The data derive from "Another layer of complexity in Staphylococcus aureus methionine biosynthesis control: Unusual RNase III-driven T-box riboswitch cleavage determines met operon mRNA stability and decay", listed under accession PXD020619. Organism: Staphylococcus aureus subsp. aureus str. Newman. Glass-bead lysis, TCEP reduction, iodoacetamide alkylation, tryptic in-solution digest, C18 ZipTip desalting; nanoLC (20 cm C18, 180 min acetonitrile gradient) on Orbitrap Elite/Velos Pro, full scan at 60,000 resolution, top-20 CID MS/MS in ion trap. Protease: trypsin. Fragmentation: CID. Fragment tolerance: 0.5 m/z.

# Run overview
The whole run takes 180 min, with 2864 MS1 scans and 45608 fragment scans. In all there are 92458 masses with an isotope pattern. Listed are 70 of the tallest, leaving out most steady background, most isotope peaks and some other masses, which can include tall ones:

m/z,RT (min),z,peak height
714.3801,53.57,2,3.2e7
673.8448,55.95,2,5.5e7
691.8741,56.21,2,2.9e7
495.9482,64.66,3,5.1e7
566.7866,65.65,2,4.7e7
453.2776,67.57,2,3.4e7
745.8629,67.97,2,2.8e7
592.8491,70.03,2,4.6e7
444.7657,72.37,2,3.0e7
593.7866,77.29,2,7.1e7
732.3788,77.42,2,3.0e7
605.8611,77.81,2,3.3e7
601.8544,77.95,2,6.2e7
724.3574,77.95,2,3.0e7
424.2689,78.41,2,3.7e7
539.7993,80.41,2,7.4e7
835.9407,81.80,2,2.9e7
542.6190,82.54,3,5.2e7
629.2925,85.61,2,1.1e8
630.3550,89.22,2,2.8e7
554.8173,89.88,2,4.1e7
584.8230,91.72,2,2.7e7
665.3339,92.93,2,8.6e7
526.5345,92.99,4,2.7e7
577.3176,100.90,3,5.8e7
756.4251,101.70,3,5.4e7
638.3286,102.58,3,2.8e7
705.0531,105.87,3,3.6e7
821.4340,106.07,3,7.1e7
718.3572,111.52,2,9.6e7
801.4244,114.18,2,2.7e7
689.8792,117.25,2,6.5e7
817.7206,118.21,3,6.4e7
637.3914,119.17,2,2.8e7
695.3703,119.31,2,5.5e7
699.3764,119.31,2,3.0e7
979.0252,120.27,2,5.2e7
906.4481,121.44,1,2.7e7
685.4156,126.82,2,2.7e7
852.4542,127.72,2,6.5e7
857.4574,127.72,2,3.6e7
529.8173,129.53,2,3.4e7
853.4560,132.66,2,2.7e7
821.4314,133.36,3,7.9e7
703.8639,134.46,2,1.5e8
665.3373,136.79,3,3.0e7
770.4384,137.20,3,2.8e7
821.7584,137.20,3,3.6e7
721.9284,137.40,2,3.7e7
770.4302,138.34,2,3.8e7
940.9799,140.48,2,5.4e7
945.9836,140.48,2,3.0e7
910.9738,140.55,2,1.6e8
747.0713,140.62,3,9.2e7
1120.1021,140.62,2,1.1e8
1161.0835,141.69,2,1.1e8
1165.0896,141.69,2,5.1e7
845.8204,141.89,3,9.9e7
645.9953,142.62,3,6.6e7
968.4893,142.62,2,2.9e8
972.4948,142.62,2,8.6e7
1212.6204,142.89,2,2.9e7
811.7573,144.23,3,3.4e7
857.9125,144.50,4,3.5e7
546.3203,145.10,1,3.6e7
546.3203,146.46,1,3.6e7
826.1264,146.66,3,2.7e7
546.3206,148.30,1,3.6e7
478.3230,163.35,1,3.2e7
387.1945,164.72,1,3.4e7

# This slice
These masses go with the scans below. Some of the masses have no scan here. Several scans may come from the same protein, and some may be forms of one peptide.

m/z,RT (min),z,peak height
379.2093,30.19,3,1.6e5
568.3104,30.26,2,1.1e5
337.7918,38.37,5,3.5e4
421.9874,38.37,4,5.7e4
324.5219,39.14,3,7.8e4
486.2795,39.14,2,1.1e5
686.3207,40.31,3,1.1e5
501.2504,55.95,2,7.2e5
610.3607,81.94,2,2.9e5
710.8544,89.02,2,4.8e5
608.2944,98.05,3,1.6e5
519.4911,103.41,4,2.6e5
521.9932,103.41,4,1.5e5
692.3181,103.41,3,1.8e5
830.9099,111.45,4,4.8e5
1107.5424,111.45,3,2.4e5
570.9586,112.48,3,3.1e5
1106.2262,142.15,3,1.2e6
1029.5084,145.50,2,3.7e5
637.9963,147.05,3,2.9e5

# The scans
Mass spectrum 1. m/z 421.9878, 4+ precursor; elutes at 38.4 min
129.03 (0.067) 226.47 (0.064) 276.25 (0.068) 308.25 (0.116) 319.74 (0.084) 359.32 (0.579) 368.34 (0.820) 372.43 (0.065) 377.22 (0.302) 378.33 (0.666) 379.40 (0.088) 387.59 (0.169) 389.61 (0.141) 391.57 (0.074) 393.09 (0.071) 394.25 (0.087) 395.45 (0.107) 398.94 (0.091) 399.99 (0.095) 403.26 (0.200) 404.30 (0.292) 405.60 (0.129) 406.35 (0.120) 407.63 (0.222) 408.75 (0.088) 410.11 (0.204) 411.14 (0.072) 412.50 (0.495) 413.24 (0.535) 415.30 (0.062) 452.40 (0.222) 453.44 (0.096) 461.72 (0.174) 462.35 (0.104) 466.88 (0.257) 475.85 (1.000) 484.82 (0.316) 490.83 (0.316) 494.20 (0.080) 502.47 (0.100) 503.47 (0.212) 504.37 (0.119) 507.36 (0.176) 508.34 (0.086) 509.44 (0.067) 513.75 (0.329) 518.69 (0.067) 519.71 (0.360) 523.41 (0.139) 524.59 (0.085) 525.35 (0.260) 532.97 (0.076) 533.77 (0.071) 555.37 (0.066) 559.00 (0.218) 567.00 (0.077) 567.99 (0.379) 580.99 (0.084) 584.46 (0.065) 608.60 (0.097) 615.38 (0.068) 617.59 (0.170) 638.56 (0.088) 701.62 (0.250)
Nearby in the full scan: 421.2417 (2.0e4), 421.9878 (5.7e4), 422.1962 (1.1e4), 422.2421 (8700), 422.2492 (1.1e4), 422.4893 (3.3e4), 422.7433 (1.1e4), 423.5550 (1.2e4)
Interpreted peaks: 276.25 (b5++), 368.34 (y6++), 394.25 (y3-H2O), 407.63 (b7++), 412.50 (y3), 452.40 (b4), 475.85 (b8++), 490.83 (y12+++), 513.75 (b13+++), 525.35 (y4), 567.99 (y9++), 580.99 (b10++), 617.59 (y10++), 638.56 (y5), 701.62 (b12++)
Peptide candidates:
#1 SKVHVFDHPLIQHK (99%)
Source protein: Uracil phosphoribosyltransferase (upp, A6QIV6)

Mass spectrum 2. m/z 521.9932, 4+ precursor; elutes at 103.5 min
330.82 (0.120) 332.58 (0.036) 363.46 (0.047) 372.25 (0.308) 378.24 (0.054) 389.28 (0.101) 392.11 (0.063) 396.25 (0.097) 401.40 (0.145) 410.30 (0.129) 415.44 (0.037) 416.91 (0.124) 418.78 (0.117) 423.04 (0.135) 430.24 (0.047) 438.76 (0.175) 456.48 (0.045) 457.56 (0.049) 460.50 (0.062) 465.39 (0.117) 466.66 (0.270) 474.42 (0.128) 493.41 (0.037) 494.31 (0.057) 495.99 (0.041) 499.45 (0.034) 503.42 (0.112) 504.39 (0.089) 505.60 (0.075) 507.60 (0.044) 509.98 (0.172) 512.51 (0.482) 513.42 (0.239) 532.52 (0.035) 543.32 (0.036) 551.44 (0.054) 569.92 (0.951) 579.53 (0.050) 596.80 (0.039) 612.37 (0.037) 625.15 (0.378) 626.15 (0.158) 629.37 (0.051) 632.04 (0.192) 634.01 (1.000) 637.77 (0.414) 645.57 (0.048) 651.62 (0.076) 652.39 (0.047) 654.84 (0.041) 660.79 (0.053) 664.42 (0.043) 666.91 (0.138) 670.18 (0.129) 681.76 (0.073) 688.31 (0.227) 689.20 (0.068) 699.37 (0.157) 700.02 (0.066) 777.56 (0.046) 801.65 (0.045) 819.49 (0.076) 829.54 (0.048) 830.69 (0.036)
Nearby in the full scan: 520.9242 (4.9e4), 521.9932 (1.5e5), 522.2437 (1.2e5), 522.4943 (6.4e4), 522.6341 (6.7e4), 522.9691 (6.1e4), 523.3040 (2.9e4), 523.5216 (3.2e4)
Interpreted peaks: 389.28 (y6++), 410.30 (b8++), 423.04 (y10+++), 438.76 (y7++), 465.39 (b9-H2O++), 474.42 (b9++), 512.51 (y8++), 569.92 (y9++), 634.01 (y10++), 637.77 (y16+++), 664.42 (y5), 666.91 (y17+++), 670.18 (b7-H2O), 688.31 (b7), 689.20 (b7 isotope), 699.37 (y11++), 777.56 (y6)
Peptide candidates:
#1 SSGHDGFMQDFVLLNHDR[+10.0083] (99%)
Source protein: Ribulose-5-phosphate reductase (tarJ, A0A0H3K5U9)

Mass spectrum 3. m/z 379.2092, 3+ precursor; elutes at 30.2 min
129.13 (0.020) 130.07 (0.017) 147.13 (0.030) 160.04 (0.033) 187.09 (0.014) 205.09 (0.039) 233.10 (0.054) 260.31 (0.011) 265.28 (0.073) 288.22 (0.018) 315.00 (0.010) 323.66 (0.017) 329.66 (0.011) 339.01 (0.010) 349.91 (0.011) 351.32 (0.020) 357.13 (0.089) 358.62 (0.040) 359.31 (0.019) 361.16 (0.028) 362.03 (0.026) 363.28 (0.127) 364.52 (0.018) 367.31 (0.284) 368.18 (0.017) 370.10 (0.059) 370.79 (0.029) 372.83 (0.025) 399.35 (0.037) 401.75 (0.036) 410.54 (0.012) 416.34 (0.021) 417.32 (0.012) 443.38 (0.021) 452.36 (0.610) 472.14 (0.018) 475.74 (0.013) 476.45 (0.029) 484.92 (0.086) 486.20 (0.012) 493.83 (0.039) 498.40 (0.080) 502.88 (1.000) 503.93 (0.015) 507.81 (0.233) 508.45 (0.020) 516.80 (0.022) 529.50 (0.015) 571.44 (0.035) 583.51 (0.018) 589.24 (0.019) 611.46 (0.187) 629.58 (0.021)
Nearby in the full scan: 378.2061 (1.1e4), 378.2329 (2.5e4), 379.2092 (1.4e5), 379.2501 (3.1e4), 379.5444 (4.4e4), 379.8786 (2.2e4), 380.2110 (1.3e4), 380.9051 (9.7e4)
Interpreted peaks: 129.13 (y1-H2O), 147.13 (y1), 205.09 (a2), 233.10 (b2), 401.75 (y7++), 416.34 (y3), 452.36 (y8++), 502.88 (y9++)
Peptide candidates:
#1 MTTSGEIIRK (99%)
Source protein: ribonucleoside-diphosphate reductase (nrdF, A0A0H3K6R4)

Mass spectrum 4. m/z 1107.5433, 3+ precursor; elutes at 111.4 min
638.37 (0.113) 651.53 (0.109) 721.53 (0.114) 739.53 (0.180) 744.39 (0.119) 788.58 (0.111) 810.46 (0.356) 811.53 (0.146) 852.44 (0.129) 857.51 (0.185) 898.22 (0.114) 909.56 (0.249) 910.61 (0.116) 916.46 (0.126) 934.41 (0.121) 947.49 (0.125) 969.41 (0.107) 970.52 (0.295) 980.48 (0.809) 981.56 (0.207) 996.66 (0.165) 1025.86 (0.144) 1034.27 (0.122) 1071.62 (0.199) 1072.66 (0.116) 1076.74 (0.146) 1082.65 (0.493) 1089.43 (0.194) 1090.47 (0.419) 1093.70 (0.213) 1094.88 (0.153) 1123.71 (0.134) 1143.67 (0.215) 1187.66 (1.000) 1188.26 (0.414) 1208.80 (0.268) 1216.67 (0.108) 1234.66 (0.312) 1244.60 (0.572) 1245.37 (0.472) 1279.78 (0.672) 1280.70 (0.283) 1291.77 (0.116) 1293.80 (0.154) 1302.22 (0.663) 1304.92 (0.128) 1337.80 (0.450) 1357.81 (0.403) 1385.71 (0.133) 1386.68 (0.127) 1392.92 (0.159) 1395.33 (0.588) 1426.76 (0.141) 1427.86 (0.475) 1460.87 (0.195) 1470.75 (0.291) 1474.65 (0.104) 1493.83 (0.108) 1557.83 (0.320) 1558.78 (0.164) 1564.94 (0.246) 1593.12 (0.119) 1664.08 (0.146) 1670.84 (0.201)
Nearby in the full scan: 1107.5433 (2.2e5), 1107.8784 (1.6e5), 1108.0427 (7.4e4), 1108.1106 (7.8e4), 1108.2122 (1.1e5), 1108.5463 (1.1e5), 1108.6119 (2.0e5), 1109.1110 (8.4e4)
Interpreted peaks: 947.49 (b9), 969.41 (y17++), 1034.27 (y18++), 1082.65 (y10), 1187.66 (y21++), 1302.22 (y23++), 1337.80 (y24++), 1395.33 (y25++), 1460.87 (y26++)
Peptide candidates:
#1 ISEAMDANDPIPEMYYLDVASPGAERPIKK (90%)
Source protein: Ribosome maturation factor RimP (rimP, A6QGG5)

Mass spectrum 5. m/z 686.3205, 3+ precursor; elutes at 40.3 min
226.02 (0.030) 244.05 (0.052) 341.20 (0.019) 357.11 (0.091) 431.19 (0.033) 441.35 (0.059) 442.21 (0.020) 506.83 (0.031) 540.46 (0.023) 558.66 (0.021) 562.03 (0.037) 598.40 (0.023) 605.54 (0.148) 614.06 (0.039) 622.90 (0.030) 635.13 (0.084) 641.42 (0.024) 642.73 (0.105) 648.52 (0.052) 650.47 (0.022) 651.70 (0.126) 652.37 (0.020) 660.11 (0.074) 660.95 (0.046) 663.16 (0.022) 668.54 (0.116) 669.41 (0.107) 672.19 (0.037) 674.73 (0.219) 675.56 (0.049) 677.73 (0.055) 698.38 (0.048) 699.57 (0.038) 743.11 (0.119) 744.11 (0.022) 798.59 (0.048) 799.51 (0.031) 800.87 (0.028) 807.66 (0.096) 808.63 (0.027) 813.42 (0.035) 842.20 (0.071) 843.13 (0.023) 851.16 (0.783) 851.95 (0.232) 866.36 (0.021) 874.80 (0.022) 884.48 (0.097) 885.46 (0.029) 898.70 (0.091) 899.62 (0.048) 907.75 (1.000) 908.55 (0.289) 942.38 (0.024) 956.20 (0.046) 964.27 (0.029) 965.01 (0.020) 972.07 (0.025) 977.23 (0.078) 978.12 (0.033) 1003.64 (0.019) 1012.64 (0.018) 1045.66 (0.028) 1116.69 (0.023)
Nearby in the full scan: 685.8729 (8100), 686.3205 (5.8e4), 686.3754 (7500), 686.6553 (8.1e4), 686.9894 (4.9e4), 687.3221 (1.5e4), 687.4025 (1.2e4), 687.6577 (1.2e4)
Interpreted peaks: 226.02 (b2-H2O), 244.05 (b2), 357.11 (b3), 441.35 (y3), 442.21 (y3 isotope), 506.83 (y8++), 605.54 (y15+++), 622.90 (b11++), 635.13 (y10++), 698.38 (y5), 743.11 (y12++), 807.66 (y13++), 813.42 (y6), 851.16 (y14++), 866.36 (y7-H2O), 884.48 (y7), 885.46 (y7 isotope), 898.70 (y15-H2O++), 907.75 (y15++), 972.07 (y16++), 1045.66 (b9)
Peptide candidates:
#1 NELSESEKQKADQEMYK (99%)
Source protein: ribonucleoside-diphosphate reductase (nrdF, A0A0H3K6R4)

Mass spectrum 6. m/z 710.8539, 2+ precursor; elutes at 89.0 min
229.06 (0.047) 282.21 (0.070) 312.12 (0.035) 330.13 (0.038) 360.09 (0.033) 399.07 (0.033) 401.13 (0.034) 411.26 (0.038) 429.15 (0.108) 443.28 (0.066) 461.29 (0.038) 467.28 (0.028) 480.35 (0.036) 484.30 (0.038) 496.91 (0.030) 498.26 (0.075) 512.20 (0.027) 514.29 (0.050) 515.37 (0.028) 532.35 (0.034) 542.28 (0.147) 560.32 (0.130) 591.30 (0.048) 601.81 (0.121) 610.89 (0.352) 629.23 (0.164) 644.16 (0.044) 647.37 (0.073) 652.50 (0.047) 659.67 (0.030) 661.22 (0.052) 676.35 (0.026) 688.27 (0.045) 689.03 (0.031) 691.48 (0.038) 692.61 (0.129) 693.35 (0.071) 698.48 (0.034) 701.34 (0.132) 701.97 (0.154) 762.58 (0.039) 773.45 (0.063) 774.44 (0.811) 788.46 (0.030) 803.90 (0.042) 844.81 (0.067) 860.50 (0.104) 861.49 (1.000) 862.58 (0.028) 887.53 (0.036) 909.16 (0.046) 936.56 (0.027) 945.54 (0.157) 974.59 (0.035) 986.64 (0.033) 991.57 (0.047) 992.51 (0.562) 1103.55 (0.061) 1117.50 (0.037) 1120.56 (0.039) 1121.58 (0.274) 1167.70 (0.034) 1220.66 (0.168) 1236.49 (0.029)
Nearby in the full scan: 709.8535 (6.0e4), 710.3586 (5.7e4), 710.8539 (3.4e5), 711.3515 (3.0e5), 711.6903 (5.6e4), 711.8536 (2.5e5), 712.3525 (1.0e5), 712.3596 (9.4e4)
Interpreted peaks: 282.21 (b3-H2O), 411.26 (b4-H2O), 429.15 (b4), 496.91 (y8++), 514.29 (y4), 532.35 (a5), 542.28 (b5-H2O), 560.32 (b5), 601.81 (y10-H2O++), 610.89 (y10++), 629.23 (b6-H2O), 647.37 (b6), 701.97 (p-H2O++), 774.44 (y6), 861.49 (y7), 862.58 (y7 isotope), 974.59 (y8-H2O), 992.51 (y8), 1103.55 (y9-H2O), 1117.50 (b10-H2O), 1121.58 (y9), 1220.66 (y10), 1236.49 (b11)
Peptide candidates:
#1 VTVEMSPYDLTR[+10.0083] (99%)
Source protein: Translation initiation factor IF-1 (infA, A6QJ70)

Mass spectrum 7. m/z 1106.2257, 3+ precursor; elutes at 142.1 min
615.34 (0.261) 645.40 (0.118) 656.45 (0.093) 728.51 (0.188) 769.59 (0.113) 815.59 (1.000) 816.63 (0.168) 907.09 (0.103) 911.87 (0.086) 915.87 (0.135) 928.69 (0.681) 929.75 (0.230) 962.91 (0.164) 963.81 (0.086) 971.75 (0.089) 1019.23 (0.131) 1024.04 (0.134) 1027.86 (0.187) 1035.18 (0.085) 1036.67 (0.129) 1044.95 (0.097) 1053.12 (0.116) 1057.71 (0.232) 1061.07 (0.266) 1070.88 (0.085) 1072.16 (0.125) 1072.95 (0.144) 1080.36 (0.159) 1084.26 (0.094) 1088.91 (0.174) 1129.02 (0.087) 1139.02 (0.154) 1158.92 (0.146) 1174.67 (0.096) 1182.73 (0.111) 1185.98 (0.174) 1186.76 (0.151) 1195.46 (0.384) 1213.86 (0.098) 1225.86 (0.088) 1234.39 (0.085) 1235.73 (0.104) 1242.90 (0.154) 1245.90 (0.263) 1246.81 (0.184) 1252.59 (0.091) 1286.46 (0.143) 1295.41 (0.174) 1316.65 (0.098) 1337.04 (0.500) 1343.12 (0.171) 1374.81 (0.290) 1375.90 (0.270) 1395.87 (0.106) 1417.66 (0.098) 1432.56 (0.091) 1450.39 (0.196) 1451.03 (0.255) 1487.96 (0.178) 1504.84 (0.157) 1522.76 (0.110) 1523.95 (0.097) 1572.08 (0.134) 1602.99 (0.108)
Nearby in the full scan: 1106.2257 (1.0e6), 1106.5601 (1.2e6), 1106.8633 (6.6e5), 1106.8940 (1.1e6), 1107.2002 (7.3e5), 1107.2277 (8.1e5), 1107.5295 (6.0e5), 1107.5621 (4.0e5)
Interpreted peaks: 615.34 (y5), 645.40 (b6), 728.51 (y6), 815.59 (y7), 816.63 (y7 isotope), 915.87 (b17++), 928.69 (y8), 929.75 (y8 isotope), 1036.67 (b19++), 1057.71 (y9), 1072.16 (y19++), 1080.36 (b20++), 1129.02 (y20++), 1174.67 (b11), 1195.46 (b22++), 1235.73 (y22++), 1245.90 (y11), 1246.81 (y11 isotope), 1295.41 (b24++), 1337.04 (y24++), 1374.81 (y12), 1375.90 (y12 isotope), 1450.39 (y26++), 1487.96 (y13), 1504.84 (b14), 1572.08 (b29++), 1602.99 (y14)
Peptide candidates:
#1 NDGMNISDTLIKDSPLDIESTEISINNLVR (99%)
Source protein: DUF4393 domain-containing protein (NWMN_0274, A0A0H3KFS4)

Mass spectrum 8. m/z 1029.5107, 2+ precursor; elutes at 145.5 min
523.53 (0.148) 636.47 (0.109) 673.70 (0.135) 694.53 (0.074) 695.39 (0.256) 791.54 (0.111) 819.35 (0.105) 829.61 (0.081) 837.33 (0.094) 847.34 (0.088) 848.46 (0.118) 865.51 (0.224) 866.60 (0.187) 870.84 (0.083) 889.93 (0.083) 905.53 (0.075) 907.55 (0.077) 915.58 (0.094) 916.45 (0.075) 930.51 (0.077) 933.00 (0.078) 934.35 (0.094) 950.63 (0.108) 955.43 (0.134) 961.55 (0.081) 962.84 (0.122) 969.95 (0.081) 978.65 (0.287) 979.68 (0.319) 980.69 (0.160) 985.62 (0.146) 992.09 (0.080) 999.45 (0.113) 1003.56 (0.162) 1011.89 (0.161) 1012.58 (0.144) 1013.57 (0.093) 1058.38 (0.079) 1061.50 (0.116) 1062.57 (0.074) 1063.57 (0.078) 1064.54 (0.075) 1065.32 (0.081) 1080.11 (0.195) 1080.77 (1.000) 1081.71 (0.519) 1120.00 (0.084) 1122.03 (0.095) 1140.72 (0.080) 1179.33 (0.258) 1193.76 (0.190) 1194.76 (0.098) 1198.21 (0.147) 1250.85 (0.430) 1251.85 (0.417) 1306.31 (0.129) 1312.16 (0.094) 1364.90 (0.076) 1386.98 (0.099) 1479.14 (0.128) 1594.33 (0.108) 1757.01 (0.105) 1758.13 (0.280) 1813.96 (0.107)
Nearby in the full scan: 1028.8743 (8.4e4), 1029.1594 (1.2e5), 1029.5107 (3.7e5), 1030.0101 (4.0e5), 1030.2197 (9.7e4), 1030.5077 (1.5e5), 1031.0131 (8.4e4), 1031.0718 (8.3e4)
Interpreted peaks: 523.53 (y4), 636.47 (y5), 673.70 (y12-H2O++), 695.39 (b5), 865.51 (b7), 950.63 (a8), 978.65 (b8), 979.68 (y8), 980.69 (y8 isotope), 1063.57 (y9-NH3), 1080.77 (y9), 1081.71 (y9 isotope), 1193.76 (y10), 1194.76 (y10 isotope), 1250.85 (y11), 1251.85 (y11 isotope), 1757.01 (y15)
Peptide candidates:
#1 [+57.0215]-MLYDDLGITEDVLNYVK (45%)
#2 MLYD[+57.0215]DLGITEDVLNYVK (10%)
#3 MLYDD[+57.0215]LGITEDVLNYVK (5%)
The doubt is over which residue is modified.
Source protein: ribonucleoside-diphosphate reductase (nrdF, A0A0H3K6R4), if the peptide is right

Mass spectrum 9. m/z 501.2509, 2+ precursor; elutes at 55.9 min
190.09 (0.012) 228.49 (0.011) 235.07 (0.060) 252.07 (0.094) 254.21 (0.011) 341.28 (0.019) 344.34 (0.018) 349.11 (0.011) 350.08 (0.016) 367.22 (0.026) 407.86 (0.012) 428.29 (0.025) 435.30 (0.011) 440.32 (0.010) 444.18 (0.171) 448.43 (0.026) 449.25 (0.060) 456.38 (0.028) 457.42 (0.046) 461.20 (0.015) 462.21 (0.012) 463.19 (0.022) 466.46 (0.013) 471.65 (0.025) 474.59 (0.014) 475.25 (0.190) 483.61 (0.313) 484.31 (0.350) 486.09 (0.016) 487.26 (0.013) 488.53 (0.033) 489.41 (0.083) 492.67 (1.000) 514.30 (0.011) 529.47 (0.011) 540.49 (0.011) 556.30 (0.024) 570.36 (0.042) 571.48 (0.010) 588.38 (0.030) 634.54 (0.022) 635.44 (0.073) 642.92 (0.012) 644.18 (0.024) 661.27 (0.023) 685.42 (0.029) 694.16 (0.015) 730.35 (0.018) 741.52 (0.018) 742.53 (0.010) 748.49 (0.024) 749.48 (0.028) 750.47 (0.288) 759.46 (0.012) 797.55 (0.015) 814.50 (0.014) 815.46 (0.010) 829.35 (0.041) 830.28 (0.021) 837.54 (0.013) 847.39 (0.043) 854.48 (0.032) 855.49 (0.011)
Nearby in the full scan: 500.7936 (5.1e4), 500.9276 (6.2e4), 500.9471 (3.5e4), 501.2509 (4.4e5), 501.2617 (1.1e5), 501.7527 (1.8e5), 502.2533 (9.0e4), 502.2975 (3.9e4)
Interpreted peaks: 235.07 (b2-NH3), 252.07 (b2), 367.22 (b3), 444.18 (y7++), 492.67 (p-H2O++), 635.44 (y5), 661.27 (b5), 748.49 (b6), 750.47 (y6), 829.35 (b7-H2O), 830.28 (b7-H2O isotope), 847.39 (b7)
Peptide candidates:
#1 NHDFFSVK[+8.0142] (99%)
Source protein: ribonucleoside-diphosphate reductase (nrdF, A0A0H3K6R4)

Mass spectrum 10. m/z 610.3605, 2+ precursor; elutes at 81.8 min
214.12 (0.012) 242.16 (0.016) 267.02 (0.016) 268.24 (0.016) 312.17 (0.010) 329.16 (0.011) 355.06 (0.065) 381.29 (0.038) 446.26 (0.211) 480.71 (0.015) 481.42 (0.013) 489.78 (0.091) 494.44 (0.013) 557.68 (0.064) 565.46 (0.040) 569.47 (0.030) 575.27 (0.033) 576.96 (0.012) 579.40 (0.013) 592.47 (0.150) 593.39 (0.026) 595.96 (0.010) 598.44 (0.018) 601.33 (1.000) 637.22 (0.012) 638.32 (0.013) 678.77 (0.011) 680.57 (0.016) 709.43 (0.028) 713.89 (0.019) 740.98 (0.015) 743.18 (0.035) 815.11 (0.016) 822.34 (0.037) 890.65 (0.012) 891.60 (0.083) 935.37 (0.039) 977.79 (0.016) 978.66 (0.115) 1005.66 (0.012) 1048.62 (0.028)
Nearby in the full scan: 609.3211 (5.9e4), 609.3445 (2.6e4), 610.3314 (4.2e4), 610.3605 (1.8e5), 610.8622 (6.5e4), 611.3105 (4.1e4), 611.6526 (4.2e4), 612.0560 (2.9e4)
Interpreted peaks: 381.29 (y3), 446.26 (y8++), 489.78 (y9++), 494.44 (y4), 565.46 (y5), 601.33 (p-H2O++), 709.43 (b7-NH3), 822.34 (b8-NH3), 891.60 (y8), 978.66 (y9), 1048.62 (b10-NH3)
Peptide candidates:
#1 QLSPNDAILLK[+8.0142] (99%)
Source protein: DUF4393 domain-containing protein (NWMN_0274, A0A0H3KFS4)

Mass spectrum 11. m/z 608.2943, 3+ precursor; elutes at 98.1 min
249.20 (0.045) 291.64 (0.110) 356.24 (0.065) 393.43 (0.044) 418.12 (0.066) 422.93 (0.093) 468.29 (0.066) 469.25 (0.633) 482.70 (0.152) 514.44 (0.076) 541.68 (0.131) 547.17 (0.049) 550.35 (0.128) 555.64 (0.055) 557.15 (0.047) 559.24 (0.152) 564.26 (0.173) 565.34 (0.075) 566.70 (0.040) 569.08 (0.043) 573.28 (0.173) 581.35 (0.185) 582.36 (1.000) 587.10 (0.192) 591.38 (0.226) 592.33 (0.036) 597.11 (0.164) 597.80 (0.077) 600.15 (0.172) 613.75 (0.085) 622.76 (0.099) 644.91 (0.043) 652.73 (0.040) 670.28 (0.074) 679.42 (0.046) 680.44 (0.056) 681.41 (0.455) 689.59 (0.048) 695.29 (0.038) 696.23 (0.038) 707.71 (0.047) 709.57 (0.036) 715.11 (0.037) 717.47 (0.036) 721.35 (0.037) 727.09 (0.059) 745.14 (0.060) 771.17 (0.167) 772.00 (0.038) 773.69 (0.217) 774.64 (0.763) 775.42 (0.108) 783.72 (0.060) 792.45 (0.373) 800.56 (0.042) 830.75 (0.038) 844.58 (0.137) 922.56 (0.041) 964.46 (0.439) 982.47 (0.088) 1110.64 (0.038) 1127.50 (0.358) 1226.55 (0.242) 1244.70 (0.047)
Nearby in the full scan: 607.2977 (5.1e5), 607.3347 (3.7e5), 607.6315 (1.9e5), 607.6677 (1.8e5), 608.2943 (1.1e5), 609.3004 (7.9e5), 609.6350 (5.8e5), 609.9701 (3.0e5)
Interpreted peaks: none
Peptide candidates: no confident match

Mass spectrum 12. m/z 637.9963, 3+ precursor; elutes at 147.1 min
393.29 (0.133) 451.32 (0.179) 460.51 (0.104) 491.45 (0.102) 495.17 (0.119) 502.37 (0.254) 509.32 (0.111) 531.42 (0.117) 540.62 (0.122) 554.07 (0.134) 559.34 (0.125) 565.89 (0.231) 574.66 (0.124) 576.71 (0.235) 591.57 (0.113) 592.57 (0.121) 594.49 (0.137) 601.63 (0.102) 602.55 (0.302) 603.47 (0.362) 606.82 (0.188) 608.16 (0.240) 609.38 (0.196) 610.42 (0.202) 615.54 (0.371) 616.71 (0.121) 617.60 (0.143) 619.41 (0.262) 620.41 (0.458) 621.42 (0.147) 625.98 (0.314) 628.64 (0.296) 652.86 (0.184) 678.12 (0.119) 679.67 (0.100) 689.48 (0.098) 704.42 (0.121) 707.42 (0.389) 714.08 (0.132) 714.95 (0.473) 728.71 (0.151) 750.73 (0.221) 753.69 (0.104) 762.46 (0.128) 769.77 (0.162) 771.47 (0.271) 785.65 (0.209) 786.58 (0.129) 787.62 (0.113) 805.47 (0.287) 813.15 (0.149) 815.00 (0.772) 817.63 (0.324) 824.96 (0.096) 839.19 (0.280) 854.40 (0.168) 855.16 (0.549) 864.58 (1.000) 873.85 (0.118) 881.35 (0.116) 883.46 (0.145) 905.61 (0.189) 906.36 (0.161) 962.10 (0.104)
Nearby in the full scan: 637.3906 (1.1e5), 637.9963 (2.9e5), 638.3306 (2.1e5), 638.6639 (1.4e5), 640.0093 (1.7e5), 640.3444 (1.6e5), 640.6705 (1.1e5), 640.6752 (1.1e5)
Interpreted peaks: 495.17 (b4), 502.37 (y5), 603.47 (y12++), 615.54 (y6), 616.71 (y6 isotope), 652.86 (y13++), 707.42 (b6), 728.71 (y7), 785.65 (y8), 786.58 (y8 isotope), 805.47 (b15++), 817.63 (y16++), 855.16 (b16++), 883.46 (b17++)
Peptide candidates:
#1 DYDTLVSEGFGLLQAVGK (50%)
#2 DYDTIVSEGFGLLQAVGK (50%)
I/L variants: identical fragment masses.
Source protein: Probable cytosol aminopeptidase (ampA, A0A0H3K700)

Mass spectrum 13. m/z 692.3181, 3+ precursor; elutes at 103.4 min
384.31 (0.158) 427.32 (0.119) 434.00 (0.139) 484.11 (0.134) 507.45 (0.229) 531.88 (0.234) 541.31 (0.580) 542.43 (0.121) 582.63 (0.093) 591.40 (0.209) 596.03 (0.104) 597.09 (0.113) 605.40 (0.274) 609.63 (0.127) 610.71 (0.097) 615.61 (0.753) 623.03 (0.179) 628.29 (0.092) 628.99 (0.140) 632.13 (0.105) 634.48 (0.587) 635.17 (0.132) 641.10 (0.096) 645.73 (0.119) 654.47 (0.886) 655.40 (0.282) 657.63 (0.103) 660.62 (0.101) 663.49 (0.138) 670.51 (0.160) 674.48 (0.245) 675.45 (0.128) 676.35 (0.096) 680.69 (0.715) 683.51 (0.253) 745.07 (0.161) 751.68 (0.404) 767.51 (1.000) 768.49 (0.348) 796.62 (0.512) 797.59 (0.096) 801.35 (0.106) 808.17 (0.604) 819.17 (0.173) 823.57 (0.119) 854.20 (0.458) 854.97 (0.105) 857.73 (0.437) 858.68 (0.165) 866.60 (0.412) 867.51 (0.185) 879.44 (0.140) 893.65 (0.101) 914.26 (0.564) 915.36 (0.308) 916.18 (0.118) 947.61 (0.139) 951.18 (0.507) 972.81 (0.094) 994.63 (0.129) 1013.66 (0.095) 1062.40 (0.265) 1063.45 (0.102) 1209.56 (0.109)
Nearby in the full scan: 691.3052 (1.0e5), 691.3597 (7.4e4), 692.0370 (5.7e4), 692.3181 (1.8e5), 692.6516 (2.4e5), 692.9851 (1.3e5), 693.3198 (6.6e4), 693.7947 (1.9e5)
Compared with scan 2, the neutral mass is about 10.01 Da lighter. Moved by the same mass, divided by the ion's charge: scan 2's y5 to 654.47, y6 to 767.51, y6++ to 384.31, y7++ to 434.00, y8++ to 507.45.
Interpreted peaks: 384.31 (y6++), 427.32 (y3), 434.00 (y7++), 507.45 (y8++), 531.88 (b10++), 541.31 (y4 or b6), 605.40 (b11++), 615.61 (y15+++), 628.99 (y10++), 634.48 (y16+++ or b17+++), 654.47 (y5), 655.40 (y5 isotope), 767.51 (y6), 768.49 (y6 isotope), 796.62 (y13++), 801.35 (b8-H2O), 854.20 (y14++), 866.60 (y7), 867.51 (y7 isotope), 893.65 (b16++), 947.61 (b9), 951.18 (y16++ or b17++), 994.63 (y17++), 1013.66 (y8), 1062.40 (b10), 1063.45 (b10 isotope), 1209.56 (b11)
Peptide candidates:
#1 SSGHDGFMQDFVLLNHDR (99%)
Source protein: Ribulose-5-phosphate reductase (tarJ, A0A0H3K5U9)

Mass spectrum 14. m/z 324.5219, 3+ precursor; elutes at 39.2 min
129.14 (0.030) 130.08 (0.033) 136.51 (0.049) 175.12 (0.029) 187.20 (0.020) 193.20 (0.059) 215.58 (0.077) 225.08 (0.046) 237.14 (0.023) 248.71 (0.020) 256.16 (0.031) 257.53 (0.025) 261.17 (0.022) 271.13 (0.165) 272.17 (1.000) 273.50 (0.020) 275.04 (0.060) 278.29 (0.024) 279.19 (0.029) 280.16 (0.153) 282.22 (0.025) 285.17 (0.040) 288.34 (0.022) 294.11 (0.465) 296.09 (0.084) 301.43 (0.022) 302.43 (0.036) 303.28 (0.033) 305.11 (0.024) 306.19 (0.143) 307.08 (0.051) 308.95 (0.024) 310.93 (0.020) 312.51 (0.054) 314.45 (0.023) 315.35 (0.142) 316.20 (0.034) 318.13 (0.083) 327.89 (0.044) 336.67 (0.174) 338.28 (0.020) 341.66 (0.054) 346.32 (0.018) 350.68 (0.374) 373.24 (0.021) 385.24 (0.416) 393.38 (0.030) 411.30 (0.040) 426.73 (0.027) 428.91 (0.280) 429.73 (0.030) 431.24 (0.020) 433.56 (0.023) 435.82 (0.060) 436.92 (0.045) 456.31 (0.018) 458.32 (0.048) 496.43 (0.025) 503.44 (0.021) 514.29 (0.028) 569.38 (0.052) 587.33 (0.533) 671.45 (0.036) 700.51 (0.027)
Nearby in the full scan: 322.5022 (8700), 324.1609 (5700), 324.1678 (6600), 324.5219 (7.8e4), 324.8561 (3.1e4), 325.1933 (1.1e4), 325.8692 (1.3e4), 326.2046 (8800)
Interpreted peaks: 175.12 (y1), 272.17 (y2), 294.11 (b5++), 350.68 (b6++), 385.24 (y3), 458.32 (b4), 514.29 (y4), 587.33 (b5), 700.51 (b6)
Peptide candidates:
#1 TKDIEIPR (99%)
Source protein: Ribosome maturation factor RimP (rimP, A6QGG5)

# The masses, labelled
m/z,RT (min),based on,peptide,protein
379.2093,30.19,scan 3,MTTSGEIIRK,nrdF
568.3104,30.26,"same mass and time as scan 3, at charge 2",MTTSGEIIRK,nrdF
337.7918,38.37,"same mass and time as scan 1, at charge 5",SKVHVFDHPLIQHK,upp
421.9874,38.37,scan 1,SKVHVFDHPLIQHK,upp
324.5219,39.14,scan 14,TKDIEIPR,rimP
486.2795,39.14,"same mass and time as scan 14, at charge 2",TKDIEIPR,rimP
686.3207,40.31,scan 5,NELSESEKQKADQEMYK,nrdF
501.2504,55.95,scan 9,NHDFFSVK[+8.0142],nrdF
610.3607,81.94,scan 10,QLSPNDAILLK[+8.0142],DUF4393 domain-containing protein (A0A0H3KFS4)
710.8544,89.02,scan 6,VTVEMSPYDLTR[+10.0083],infA
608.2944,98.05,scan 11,unknown,-
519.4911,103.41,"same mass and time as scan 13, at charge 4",SSGHDGFMQDFVLLNHDR,tarJ
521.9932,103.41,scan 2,SSGHDGFMQDFVLLNHDR[+10.0083],tarJ
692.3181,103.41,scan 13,SSGHDGFMQDFVLLNHDR,tarJ
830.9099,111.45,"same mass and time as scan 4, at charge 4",ISEAMDANDPIPEMYYLDVASPGAERPIKK,rimP
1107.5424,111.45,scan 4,ISEAMDANDPIPEMYYLDVASPGAERPIKK,rimP
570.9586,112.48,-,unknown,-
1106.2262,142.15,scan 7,NDGMNISDTLIKDSPLDIESTEISINNLVR,DUF4393 domain-containing protein (A0A0H3KFS4)
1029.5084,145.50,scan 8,[+57.0215]-MLYDDLGITEDVLNYVK (only a guess),"nrdF, if the peptide is right"
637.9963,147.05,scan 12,DYDTLVSEGFGLLQAVGK (I or L uncertain),ampA

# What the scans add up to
- Scans 3, 5 and 9: 3 peptides of ribonucleoside-diphosphate reductase (nrdF, A0A0H3K6R4). These scans cover residues 181-190, 211-227 and 293-300 of its 323 residues. Scan 8 may belong here too.
- Scans 4 and 14: 2 peptides of Ribosome maturation factor RimP (rimP, A6QGG5). These scans cover residues 59-88 and 136-143 of its 155 residues.
- Scans 7 and 10: 2 peptides of DUF4393 domain-containing protein (NWMN_0274, A0A0H3KFS4). These scans cover residues 123-133 and 154-183 of its 285 residues.